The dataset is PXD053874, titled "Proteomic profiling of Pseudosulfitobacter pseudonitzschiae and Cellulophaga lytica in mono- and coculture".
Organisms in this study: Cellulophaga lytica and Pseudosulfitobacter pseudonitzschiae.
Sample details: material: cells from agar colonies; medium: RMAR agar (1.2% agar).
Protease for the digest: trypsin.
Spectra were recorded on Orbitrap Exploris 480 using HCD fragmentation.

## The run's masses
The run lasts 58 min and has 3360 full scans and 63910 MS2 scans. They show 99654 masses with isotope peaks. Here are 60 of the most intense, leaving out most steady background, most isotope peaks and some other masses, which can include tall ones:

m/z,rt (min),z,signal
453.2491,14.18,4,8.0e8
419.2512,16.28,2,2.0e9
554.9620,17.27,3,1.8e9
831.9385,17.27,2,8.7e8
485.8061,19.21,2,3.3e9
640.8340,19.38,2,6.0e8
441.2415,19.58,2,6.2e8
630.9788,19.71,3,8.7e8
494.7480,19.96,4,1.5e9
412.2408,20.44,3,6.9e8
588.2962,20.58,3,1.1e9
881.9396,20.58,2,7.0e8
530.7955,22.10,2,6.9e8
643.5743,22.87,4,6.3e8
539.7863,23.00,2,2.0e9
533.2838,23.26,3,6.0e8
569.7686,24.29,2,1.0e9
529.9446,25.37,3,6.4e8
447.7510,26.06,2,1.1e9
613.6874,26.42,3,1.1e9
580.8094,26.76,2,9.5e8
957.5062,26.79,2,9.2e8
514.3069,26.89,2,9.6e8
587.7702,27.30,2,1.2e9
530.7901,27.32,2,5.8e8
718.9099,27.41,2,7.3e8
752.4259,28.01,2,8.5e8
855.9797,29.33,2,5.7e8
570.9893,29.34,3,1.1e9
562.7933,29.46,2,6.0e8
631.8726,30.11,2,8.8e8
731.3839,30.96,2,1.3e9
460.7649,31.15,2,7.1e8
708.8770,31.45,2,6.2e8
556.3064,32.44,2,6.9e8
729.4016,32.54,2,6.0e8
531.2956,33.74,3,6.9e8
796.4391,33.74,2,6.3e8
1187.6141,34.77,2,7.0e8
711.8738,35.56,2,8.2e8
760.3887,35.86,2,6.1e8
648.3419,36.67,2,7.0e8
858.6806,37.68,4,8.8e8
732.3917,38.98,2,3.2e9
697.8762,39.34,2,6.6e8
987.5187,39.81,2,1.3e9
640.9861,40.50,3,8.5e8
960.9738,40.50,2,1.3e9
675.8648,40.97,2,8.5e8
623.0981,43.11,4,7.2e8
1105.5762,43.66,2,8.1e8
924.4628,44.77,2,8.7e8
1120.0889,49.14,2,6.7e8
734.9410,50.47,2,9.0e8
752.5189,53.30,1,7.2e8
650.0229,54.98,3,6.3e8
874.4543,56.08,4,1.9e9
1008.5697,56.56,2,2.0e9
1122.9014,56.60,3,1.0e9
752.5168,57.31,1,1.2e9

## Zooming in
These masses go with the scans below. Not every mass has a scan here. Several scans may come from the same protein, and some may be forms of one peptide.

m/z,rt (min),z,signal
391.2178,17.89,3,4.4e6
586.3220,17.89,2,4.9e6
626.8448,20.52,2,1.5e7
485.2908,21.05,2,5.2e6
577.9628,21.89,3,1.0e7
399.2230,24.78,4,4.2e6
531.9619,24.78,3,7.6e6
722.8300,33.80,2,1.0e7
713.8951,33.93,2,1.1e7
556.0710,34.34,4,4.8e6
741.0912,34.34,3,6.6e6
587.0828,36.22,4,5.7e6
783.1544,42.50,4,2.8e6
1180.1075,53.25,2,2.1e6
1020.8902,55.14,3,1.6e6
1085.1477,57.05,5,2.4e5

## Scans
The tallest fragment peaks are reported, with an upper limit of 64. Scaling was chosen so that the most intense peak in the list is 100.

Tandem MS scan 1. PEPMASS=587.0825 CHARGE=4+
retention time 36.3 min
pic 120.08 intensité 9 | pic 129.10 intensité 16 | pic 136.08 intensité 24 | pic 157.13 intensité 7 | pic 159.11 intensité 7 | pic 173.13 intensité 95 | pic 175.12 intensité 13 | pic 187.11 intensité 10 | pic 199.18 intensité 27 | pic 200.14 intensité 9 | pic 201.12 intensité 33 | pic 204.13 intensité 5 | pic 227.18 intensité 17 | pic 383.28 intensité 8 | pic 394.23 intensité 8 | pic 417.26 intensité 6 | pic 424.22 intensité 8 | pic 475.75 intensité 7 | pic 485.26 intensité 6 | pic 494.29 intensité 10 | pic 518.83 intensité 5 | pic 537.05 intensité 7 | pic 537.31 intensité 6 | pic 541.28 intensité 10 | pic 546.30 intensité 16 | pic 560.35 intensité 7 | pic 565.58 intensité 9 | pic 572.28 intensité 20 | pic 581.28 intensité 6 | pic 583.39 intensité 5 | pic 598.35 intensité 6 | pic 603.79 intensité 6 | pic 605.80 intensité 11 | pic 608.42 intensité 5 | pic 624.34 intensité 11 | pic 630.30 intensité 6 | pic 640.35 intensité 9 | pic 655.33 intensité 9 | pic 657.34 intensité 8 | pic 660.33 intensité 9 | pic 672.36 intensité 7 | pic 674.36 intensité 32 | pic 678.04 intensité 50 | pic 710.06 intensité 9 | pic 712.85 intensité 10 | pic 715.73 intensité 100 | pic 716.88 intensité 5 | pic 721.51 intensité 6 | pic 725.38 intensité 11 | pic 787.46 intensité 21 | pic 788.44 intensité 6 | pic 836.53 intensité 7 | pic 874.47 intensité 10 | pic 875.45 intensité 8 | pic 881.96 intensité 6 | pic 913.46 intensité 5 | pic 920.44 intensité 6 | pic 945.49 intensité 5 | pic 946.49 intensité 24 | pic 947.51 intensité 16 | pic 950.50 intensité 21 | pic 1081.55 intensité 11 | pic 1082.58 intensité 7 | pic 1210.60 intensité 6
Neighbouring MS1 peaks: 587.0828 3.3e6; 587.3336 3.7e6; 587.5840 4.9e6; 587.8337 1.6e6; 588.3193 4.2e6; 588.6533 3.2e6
Assigned peaks: 175.12 (y1), 417.26 (y3), 546.30 (y4), 674.36 (y5), 394.23 (y6^2), 950.50 (y7), 475.75 (y7^2), 1081.55 (y8), 541.28 (y8^2), 1210.60 (y9), 605.80 (y9^2), 655.33 (y10^2), 712.85 (y11^2), 881.96 (y14^2), 640.35 (y15^3), 678.04 (y16^3), 715.73 (y17^3), 537.05 (y17^4), 201.12 (b2), 583.39 (b5), 518.83 (b9^2), 657.34 (y5-NH3), 173.13 (a2), 199.18 (internal LI-CO), 227.18 (internal LI), 383.28 (internal ILR), 136.08 (imm. Y), 537.31 (y17^4 13C)
Putative IDs:
#1 SLILRPLKDVEMYLQENKR (prob. 0.99)

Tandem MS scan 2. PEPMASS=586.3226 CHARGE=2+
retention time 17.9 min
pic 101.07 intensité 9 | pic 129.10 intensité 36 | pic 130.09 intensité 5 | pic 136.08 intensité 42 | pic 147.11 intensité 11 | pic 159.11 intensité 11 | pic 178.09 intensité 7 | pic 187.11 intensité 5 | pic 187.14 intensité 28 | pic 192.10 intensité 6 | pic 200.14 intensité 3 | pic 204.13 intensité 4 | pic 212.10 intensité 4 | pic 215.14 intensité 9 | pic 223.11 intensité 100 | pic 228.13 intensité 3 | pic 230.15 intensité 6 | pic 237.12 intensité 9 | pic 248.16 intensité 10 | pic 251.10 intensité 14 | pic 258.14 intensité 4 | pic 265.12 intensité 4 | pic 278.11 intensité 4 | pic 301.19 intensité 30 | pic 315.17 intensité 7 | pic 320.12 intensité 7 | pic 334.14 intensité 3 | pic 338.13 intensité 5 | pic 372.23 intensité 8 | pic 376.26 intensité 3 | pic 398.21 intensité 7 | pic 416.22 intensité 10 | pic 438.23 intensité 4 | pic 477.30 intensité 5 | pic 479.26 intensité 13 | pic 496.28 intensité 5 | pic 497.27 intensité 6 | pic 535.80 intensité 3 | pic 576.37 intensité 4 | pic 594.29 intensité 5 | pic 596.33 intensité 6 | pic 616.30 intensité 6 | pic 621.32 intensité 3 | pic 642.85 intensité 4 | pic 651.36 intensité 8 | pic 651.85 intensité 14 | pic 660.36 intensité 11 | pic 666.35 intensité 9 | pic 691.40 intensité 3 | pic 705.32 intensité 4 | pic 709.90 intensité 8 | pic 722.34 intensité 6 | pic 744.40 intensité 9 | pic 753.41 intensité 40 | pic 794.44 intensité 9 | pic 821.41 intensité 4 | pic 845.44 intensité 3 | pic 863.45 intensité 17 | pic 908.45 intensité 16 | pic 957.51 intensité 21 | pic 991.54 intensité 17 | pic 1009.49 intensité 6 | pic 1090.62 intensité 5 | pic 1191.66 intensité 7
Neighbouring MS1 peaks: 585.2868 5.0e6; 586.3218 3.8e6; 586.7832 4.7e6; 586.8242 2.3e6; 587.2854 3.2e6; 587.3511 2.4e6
Assigned peaks: 147.11 (y1), 438.23 (y3), 666.35 (y5), 794.44 (y6), 957.51 (y7), 479.26 (y7^2), 535.80 (y8^2), 215.14 (b2), 621.32 (b5), 129.10 (y1-H2O), 130.09 (y1-NH3), 258.14 (y2-NH3), 187.14 (a2), 101.07 (imm. Q), 136.08 (imm. Y)
Putative IDs:
#1 TLYKDIYQK (prob. 0.99)
Looks chimeric with: YTSVQDFQGK (2+), giving 204.13 (y2), 265.12 (b2), 594.29 (y5), 722.34 (y6), 821.41 (y7), 908.45 (y8), 1009.49 (y9)

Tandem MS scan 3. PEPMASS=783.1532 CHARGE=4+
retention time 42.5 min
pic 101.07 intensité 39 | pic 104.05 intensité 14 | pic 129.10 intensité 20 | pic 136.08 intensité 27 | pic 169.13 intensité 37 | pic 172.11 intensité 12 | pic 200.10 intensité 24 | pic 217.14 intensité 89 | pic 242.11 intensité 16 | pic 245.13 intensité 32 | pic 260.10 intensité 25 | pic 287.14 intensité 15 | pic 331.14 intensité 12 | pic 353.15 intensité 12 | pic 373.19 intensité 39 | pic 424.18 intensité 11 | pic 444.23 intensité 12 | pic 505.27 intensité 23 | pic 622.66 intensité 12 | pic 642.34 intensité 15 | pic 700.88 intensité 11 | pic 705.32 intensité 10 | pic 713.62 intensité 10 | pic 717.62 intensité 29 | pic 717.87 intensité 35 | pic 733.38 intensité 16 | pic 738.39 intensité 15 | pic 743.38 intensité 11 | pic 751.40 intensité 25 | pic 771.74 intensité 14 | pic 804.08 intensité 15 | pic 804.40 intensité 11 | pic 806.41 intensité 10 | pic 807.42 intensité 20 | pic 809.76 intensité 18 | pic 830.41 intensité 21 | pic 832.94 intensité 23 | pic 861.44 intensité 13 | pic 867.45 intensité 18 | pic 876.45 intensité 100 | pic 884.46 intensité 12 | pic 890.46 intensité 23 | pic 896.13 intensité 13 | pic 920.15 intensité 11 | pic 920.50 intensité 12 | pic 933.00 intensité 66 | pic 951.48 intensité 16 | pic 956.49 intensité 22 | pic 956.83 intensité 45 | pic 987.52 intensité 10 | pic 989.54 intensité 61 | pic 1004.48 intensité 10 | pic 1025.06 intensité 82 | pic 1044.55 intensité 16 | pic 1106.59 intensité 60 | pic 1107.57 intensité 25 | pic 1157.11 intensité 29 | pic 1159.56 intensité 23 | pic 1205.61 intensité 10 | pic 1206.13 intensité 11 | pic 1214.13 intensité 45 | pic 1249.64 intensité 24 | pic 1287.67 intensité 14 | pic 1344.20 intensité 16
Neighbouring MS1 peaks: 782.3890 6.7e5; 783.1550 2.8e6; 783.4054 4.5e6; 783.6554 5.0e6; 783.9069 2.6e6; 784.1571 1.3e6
Assigned peaks: 505.27 (y5), 642.34 (y6), 743.38 (y7), 830.41 (y8), 1044.55 (y10), 1159.56 (y11), 1287.67 (y12), 700.88 (y13^2), 751.40 (y14^2), 832.94 (y15^2), 876.45 (y16^2), 933.00 (y17^2), 989.54 (y18^2), 1025.06 (y19^2), 1106.59 (y20^2), 1157.11 (y21^2), 771.74 (y21^3), 1214.13 (y22^2), 809.76 (y22^3), 1249.64 (y23^2), 896.13 (y25^3), 245.13 (b2), 373.19 (b3), 444.23 (b4), 956.83 (b27^3), 172.11 (y3-H2O^2), 867.45 (y16-H2O^2), 1205.61 (y22-NH3^2), 217.14 (a2), 200.10 (internal QA), 260.10 (internal MQ), 287.14 (internal QAS), 331.14 (internal MQA), 101.07 (imm. Q), 104.05 (imm. M), 136.08 (imm. Y)
Putative IDs:
#1 IMQASTANTYALISYTLKDTLSTHGSVSR (prob. 0.99)

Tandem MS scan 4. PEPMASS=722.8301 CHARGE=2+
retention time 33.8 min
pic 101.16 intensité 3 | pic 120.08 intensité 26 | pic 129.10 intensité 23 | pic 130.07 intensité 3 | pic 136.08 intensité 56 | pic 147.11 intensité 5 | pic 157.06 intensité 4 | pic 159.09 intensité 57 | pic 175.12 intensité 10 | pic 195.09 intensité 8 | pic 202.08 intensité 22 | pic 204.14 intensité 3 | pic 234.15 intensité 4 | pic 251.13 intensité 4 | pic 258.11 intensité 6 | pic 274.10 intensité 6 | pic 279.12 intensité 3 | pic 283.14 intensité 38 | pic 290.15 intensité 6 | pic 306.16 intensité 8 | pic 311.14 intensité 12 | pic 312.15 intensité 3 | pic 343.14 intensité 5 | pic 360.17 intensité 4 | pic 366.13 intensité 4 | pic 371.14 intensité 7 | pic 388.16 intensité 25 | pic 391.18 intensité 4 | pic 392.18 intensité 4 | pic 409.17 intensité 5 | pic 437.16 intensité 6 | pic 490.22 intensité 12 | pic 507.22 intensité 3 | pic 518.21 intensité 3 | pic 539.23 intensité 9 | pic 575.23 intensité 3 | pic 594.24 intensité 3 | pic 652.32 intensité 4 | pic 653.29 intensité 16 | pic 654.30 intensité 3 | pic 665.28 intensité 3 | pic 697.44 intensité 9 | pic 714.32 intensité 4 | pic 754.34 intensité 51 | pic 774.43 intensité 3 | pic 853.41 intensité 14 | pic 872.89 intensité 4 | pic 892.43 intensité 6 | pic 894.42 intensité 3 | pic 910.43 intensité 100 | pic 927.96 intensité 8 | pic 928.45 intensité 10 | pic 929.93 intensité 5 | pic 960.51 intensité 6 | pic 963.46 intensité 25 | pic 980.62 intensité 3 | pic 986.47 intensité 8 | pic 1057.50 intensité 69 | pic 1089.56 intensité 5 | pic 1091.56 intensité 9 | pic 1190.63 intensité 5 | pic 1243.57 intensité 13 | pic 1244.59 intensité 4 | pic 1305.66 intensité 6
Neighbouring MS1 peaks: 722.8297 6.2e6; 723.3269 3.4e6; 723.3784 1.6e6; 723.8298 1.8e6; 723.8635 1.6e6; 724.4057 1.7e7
Assigned peaks: 175.12 (y1), 290.15 (y2), 490.22 (y4), 653.29 (y5), 754.34 (y6), 853.41 (y7), 910.43 (y8), 1057.50 (y9), 1243.57 (y10), 202.08 (b2), 388.16 (b3), 371.14 (b3-NH3), 518.21 (b4-NH3), 575.23 (b5-NH3), 360.17 (a3), 391.18 (internal WFG), 120.08 (imm. F), 136.08 (imm. Y), 159.09 (imm. W)
Putative IDs:
#1 SNWFGVTYAEDR (prob. 0.99)
Looks chimeric with: GEAVEWSALDAAVK (2+), giving 147.11 (y1), 258.11 (b3), 774.43 (y8), 960.51 (y9), 1089.56 (y10)

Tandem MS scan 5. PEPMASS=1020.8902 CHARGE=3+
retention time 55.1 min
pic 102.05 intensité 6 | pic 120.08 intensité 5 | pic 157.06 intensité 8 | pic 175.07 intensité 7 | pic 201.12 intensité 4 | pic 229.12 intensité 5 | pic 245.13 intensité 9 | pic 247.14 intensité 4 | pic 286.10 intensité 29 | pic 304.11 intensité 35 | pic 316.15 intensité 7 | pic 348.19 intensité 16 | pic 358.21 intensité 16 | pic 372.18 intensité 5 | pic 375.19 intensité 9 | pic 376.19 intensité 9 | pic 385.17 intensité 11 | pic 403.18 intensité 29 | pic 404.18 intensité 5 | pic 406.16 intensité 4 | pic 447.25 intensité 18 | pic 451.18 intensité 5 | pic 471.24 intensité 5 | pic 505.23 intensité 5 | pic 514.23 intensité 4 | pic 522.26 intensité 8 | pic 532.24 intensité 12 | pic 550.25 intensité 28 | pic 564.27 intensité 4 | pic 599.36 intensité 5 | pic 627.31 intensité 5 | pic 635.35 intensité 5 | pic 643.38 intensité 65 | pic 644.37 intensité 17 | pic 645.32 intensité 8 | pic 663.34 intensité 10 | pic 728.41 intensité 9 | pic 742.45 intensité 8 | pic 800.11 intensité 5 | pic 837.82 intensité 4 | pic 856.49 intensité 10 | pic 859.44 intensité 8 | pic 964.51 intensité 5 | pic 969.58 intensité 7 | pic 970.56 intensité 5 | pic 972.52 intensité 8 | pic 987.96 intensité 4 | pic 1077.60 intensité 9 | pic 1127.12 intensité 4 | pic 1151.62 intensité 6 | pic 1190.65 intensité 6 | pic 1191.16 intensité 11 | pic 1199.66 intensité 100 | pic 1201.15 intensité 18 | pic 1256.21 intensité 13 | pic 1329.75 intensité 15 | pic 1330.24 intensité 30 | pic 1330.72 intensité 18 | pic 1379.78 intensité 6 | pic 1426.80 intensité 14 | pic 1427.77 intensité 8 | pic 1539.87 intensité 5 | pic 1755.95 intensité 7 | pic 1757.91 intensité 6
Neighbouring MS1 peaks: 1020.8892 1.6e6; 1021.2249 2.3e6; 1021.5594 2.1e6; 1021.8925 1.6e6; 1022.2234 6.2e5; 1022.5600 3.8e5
Assigned peaks: 348.19 (y3), 447.25 (y4), 643.38 (y6), 742.45 (y7), 856.49 (y8), 969.58 (y9), 1426.80 (y13), 1539.87 (y14), 964.51 (y17^2), 1077.60 (y19^2), 1199.66 (y21^2), 1256.21 (y22^2), 1329.75 (y23^2), 175.07 (b2), 304.11 (b3), 403.18 (b4), 550.25 (b5), 663.34 (b6), 1190.65 (y21-H2O^2), 1191.16 (y21-NH3^2), 157.06 (b2-H2O), 286.10 (b3-H2O), 385.17 (b4-H2O), 532.24 (b5-H2O), 645.32 (b6-H2O), 1201.15 (b21-NH3^2), 375.19 (a4), 522.26 (a5), 201.12 (internal IS), 229.12 (internal EV), 245.13 (internal PF), 247.14 (internal VF), 316.15 (internal SEV), 358.21 (internal FLP), 376.19 (internal EVF), 599.36 (internal PFIIQ), 102.05 (imm. E), 120.08 (imm. F), 1330.24 (y23^2 13C)
Putative IDs:
#1 SSEVFLPFIIQEMISNQKLNVPVVNSK (prob. 0.99)

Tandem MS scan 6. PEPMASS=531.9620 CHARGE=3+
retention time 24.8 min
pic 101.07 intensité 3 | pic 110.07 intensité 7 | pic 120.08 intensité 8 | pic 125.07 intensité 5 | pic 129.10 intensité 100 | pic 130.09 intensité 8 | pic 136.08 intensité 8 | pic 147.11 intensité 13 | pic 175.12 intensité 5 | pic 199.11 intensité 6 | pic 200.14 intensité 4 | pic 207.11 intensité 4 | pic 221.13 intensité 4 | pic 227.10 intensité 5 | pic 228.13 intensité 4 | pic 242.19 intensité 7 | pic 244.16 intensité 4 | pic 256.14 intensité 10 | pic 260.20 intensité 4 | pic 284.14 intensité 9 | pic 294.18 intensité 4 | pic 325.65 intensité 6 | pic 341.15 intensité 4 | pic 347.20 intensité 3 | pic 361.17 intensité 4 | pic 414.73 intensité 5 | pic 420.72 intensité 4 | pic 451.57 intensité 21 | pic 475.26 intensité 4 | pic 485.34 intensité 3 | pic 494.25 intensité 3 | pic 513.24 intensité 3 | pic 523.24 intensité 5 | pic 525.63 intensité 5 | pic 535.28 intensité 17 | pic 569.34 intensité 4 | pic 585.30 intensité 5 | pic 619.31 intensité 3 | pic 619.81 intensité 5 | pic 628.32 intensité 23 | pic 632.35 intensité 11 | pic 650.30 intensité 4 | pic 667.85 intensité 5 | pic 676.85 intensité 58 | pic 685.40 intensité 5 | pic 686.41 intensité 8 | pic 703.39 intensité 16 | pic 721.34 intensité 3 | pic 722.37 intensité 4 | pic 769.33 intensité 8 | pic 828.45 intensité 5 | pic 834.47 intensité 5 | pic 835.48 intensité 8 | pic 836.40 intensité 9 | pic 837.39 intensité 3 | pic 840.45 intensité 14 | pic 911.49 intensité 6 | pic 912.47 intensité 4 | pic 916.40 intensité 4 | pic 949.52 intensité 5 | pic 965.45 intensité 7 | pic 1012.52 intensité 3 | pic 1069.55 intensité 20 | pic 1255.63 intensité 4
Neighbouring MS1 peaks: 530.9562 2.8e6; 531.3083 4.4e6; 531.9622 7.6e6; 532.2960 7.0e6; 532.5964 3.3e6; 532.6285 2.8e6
Assigned peaks: 175.12 (y1), 347.20 (y3), 632.35 (y5), 703.39 (y6), 840.45 (y7), 420.72 (y7^2), 911.49 (y8), 1012.52 (y9), 1069.55 (y10), 535.28 (y10^2), 1255.63 (y11), 628.32 (y11^2), 676.85 (y12^2), 451.57 (y12^3), 242.19 (b2), 619.31 (y11-H2O^2), 619.81 (y11-NH3^2), 667.85 (y12-H2O^2), 494.25 (internal HAVW), 110.07 (imm. H)
Putative IDs:
#1 LKPWGTAHAVWTAR (prob. 0.99)

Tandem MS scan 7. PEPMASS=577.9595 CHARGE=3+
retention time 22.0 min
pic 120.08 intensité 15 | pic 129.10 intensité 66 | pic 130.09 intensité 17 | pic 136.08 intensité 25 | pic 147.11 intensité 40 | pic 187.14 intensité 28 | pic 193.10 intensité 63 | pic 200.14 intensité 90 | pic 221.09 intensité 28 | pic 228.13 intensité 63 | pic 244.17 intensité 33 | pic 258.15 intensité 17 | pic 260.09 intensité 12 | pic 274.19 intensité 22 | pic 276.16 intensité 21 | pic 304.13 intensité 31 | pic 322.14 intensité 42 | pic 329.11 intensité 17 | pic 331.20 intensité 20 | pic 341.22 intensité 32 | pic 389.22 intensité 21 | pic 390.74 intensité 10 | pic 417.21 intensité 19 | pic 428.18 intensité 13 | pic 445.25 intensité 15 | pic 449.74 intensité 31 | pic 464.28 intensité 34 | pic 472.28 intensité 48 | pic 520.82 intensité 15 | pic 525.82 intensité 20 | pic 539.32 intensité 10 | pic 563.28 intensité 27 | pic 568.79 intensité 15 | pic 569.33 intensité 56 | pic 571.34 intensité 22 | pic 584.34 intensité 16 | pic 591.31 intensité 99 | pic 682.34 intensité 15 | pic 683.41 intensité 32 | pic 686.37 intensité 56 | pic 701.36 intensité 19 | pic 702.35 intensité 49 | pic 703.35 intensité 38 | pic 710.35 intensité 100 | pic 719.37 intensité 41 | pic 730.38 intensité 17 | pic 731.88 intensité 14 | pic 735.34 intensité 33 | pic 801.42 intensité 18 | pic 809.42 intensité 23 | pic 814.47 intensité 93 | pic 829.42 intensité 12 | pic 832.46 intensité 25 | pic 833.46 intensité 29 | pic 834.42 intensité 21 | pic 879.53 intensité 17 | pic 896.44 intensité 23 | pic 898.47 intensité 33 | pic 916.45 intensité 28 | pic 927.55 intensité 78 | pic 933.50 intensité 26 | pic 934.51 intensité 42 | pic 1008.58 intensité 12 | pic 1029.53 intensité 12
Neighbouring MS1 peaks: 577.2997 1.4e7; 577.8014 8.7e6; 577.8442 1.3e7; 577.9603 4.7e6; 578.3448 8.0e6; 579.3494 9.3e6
Assigned peaks: 147.11 (y1), 682.34 (y5), 829.42 (y6), 916.45 (y7), 1029.53 (y8), 703.35 (b6), 129.10 (y1-H2O), 130.09 (y1-NH3), 120.08 (imm. F), 136.08 (imm. Y)
Putative IDs:
#1 FKENPSLSFDEYKK (prob. 0.90)
Looks chimeric with: GYTIQPYSPK (2+), giving 221.09 (b2), 244.17 (y2), 322.14 (b3), 331.20 (y3), 563.28 (b5), 719.37 (y6), 832.46 (y7)

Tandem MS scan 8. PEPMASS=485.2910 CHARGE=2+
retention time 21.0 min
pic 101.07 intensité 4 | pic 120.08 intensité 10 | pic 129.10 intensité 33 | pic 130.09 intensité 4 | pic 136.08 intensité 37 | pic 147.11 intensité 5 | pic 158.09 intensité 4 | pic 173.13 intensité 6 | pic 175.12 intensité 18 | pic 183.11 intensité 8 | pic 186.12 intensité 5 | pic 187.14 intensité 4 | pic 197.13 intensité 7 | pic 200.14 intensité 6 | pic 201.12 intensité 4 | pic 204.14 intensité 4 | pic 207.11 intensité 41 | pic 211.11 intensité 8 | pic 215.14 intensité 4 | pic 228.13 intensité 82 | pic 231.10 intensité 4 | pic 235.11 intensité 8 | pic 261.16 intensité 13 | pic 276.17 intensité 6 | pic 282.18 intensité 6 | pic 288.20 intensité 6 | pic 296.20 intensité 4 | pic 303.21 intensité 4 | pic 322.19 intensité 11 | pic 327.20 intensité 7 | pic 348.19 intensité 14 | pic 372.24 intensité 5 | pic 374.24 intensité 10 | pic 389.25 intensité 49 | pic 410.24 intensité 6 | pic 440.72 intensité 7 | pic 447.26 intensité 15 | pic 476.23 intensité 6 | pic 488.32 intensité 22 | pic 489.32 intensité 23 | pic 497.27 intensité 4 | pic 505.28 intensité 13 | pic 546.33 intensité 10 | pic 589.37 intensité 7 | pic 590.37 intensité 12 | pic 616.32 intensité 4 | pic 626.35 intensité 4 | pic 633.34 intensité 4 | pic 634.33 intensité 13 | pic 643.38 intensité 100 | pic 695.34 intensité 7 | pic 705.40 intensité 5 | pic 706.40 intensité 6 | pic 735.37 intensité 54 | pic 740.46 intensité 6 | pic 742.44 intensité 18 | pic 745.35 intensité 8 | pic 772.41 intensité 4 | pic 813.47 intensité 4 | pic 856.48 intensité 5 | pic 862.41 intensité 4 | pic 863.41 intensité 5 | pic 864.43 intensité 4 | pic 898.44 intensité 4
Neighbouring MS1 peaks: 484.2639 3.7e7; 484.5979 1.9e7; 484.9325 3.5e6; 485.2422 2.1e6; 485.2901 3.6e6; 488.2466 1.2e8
Compared with scan 5, this peptide measures about 2091.08 Da lighter. Shared peaks include scan 5's y3, y4, y6, y7 and y8.
Assigned peaks: 147.11 (y1), 348.19 (y3), 447.26 (y4), 546.33 (y5), 643.38 (y6), 322.19 (y6^2), 742.44 (y7), 856.48 (y8), 228.13 (b2), 327.20 (b3), 129.10 (y1-H2O), 130.09 (y1-NH3), 626.35 (y6-NH3), 211.11 (b2-NH3), 200.14 (a2), 296.20 (internal VPV), 410.24 (internal NVPV), 497.27 (internal PVVNS)
Putative IDs:
#1 LNVPVVNSK (prob. 0.98)
Looks chimeric with: AYTEMLGGK (2+), giving 204.14 (y2), 235.11 (b2), 261.16 (y3), 374.24 (y4), 505.28 (y5), 634.33 (y6), 735.37 (y7)

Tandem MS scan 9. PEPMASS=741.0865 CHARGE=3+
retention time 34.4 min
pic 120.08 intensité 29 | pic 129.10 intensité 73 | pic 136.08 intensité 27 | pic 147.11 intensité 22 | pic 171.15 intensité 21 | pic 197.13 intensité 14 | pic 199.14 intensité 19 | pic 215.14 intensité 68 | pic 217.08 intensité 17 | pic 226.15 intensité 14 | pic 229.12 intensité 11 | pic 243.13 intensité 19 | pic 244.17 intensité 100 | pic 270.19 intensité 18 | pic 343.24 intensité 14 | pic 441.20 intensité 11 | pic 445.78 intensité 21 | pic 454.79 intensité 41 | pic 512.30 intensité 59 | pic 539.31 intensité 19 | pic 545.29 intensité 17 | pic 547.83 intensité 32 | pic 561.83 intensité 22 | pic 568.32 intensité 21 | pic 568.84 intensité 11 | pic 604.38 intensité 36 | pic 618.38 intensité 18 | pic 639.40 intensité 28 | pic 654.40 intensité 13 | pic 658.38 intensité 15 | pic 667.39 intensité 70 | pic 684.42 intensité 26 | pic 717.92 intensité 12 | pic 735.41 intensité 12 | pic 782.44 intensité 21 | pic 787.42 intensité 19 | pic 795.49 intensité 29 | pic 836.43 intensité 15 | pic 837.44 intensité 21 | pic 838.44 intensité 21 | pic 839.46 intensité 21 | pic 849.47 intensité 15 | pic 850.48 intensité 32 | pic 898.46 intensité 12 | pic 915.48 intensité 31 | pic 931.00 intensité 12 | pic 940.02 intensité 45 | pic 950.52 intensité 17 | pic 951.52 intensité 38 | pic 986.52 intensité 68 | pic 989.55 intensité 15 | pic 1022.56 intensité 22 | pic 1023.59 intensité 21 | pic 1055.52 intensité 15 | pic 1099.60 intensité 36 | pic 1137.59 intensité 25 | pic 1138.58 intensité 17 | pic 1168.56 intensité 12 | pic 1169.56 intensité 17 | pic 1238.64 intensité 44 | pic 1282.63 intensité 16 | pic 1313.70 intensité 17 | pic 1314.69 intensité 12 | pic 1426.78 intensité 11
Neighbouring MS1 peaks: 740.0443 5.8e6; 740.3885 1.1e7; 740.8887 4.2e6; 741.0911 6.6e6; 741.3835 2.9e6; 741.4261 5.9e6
Assigned peaks: 147.11 (y1), 244.17 (y2), 343.24 (y3), 545.29 (y5), 658.38 (y6), 787.42 (y7), 915.48 (y8), 986.52 (y9), 1099.60 (y10), 1313.70 (y12), 1426.78 (y13), 270.19 (b2), 568.32 (b5), 667.39 (b6), 795.49 (b7), 454.79 (b8^2), 1023.59 (b9), 512.30 (b9^2), 561.83 (b10^2), 618.38 (b11^2), 717.92 (b13^2), 782.44 (b14^2), 940.02 (b17^2), 989.55 (b18^2), 129.10 (y1-H2O), 226.15 (y2-H2O), 898.46 (y8-NH3), 445.78 (b8-H2O^2), 931.00 (b17-H2O^2), 639.40 (a6), 735.41 (precursor-NH3^3), 197.13 (internal VP), 215.14 (internal EI-CO), 229.12 (internal LD), 243.13 (internal EI)
Putative IDs:
#1 RLPSNVKLDVLAQEISDVPK (prob. 0.90)

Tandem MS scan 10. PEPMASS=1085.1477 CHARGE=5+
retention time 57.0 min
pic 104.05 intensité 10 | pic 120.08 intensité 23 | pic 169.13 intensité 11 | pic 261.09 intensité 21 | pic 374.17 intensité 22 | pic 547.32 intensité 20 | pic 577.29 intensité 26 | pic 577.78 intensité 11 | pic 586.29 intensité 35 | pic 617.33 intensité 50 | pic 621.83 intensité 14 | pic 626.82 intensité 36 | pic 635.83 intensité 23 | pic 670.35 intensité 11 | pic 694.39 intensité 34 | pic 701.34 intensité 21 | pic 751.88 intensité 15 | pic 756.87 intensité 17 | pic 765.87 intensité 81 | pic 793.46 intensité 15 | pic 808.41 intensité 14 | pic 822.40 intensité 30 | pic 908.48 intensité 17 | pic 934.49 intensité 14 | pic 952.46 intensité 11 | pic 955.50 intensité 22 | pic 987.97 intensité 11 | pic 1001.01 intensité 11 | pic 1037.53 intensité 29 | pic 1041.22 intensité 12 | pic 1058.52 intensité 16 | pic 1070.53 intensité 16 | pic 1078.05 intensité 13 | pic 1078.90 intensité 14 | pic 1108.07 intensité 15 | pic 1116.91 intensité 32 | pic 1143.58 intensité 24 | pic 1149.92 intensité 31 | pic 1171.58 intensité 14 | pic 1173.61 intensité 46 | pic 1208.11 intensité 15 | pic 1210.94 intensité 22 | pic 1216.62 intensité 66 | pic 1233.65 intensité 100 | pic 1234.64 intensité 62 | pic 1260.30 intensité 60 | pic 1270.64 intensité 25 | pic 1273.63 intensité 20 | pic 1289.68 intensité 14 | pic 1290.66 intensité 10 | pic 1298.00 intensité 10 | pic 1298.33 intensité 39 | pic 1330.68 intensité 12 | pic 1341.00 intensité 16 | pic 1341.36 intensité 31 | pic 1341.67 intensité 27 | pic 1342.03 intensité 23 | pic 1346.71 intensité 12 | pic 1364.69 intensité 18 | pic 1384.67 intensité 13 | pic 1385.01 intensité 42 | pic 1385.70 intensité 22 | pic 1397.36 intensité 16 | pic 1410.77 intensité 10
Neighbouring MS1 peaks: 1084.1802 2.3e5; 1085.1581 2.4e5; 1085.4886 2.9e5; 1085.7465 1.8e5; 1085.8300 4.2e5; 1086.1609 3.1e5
Assigned peaks: -
Putative IDs: not identified

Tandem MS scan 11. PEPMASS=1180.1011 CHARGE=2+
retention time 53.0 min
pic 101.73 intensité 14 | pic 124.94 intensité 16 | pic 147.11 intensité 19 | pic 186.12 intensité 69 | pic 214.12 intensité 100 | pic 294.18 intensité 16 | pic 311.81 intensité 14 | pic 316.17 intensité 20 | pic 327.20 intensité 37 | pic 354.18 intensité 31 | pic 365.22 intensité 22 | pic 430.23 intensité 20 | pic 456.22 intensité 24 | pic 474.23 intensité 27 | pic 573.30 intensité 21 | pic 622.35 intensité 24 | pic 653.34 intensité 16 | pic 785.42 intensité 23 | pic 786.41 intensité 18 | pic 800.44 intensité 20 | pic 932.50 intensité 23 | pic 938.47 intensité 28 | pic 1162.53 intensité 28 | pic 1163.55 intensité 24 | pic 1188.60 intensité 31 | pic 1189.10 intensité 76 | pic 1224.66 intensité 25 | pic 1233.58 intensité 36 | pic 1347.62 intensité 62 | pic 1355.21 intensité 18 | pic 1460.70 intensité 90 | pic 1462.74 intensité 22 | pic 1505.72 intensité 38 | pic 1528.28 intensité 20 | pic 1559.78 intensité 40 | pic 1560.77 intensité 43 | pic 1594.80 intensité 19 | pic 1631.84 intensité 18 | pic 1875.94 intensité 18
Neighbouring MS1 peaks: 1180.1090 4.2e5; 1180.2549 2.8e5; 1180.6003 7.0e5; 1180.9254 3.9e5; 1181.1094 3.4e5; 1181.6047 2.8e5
Assigned peaks: 147.11 (y1), 294.18 (y2), 365.22 (y3), 622.35 (y6), 785.42 (y7), 932.50 (y8), 1162.53 (y10), 1233.58 (y11), 1347.62 (y12), 1460.70 (y13), 1559.78 (y14), 214.12 (b2), 327.20 (b3), 800.44 (b8), 186.12 (a2), 316.17 (internal PFA), 1560.77 (y14 13C)
Putative IDs:
#1 NVITGPFAVLNADDFYGSLAFK (prob. 0.99)

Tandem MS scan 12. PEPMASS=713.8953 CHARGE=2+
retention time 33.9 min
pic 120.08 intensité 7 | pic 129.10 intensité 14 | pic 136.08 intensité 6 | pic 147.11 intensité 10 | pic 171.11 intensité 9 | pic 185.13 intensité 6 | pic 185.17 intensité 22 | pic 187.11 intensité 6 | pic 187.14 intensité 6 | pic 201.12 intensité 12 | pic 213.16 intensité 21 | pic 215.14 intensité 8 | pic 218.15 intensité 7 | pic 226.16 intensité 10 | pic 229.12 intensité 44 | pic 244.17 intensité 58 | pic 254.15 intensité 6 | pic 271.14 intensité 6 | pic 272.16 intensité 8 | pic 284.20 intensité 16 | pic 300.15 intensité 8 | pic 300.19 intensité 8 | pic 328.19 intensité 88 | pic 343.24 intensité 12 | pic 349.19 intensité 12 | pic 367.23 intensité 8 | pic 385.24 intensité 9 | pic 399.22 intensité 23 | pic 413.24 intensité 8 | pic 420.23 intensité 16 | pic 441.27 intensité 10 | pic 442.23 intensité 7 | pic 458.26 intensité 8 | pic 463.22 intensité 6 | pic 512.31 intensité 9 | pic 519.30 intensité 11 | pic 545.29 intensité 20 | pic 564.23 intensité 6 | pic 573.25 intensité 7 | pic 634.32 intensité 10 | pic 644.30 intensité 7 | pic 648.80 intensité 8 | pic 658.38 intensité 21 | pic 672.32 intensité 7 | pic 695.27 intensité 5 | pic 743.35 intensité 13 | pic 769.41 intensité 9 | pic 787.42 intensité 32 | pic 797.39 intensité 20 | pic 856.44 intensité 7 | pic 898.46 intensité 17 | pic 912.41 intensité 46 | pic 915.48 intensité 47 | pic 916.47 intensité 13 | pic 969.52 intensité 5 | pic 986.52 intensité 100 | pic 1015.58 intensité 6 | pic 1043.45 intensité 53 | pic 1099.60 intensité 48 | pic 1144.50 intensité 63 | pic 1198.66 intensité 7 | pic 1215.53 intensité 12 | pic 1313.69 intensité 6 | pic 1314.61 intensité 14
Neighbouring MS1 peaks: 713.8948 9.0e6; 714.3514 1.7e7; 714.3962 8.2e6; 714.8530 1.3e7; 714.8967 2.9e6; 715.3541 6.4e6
Against scan 9, the neutral mass is about 794.46 Da lighter. Shared peaks include scan 9's y3, y5, y6, y7, y8, y9, y10 and y12.
Assigned peaks: 147.11 (y1), 244.17 (y2), 343.24 (y3), 458.26 (y4), 545.29 (y5), 658.38 (y6), 787.42 (y7), 915.48 (y8), 986.52 (y9), 1099.60 (y10), 1198.66 (y11), 1313.69 (y12), 229.12 (b2), 328.19 (b3), 441.27 (b4), 512.31 (b5), 769.41 (b7), 969.52 (b9), 129.10 (y1-H2O), 226.16 (y2-H2O), 898.46 (y8-NH3), 201.12 (a2), 300.19 (a3), 185.13 (internal LA), 185.17 (internal VL-CO), 213.16 (internal VL), 399.22 (internal DVLA), 442.23 (internal LAQE)
Putative IDs:
#1 LDVLAQEISDVPK (prob. 0.99)
Looks chimeric with: LGLTMDYDVAMAK (2+), giving 171.11 (b2), 218.15 (y2), 284.20 (b3), 349.19 (y3), 385.24 (b4), 420.23 (y4), 634.32 (y6), 797.39 (y7), 912.41 (y8), 1043.45 (y9), 1144.50 (y10), 1314.61 (y12)

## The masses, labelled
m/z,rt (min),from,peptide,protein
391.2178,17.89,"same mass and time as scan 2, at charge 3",TLYKDIYQK,Uncharacterized protein (F0RBB5)
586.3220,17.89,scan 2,TLYKDIYQK,Uncharacterized protein (F0RBB5)
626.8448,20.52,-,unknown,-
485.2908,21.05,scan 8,LNVPVVNSK,Nucleotidyl transferase domain-containing protein (F0RD11)
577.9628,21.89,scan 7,FKENPSLSFDEYKK,Uncharacterized protein (F0RBB5)
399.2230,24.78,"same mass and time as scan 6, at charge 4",LKPWGTAHAVWTAR,Nucleotidyl transferase domain-containing protein (F0RD11)
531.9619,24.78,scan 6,LKPWGTAHAVWTAR,Nucleotidyl transferase domain-containing protein (F0RD11)
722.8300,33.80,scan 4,SNWFGVTYAEDR,Nucleotidyl transferase domain-containing protein (F0RD11)
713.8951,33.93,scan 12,LDVLAQEISDVPK,Nucleotidyl transferase domain-containing protein (F0RD11)
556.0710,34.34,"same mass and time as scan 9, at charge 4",RLPSNVKLDVLAQEISDVPK,Nucleotidyl transferase domain-containing protein (F0RD11)
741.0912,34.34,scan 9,RLPSNVKLDVLAQEISDVPK,Nucleotidyl transferase domain-containing protein (F0RD11)
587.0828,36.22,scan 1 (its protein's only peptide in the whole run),SLILRPLKDVEMYLQENKR,VanW family protein (F0RBX0) (rests on one peptide)
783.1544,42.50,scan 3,IMQASTANTYALISYTLKDTLSTHGSVSR,Nucleotidyl transferase domain-containing protein (F0RD11)
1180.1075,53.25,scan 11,NVITGPFAVLNADDFYGSLAFK,Nucleotidyl transferase domain-containing protein (F0RD11)
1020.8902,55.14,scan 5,SSEVFLPFIIQEMISNQKLNVPVVNSK,Nucleotidyl transferase domain-containing protein (F0RD11)
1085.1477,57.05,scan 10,unknown,-

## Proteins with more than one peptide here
- Scans 2 and 7: 2 peptides of Uncharacterized protein (Celly_1713, F0RBB5). These scans cover residues 258-280 of its 339 residues.
- Scans 3, 4, 5, 6, 8, 9, 11 and 12: 8 peptides of Nucleotidyl transferase domain-containing protein (Celly_0866, F0RD11). These scans cover residues 65-84, 93-128, 133-161 and 233-271 of its 295 residues.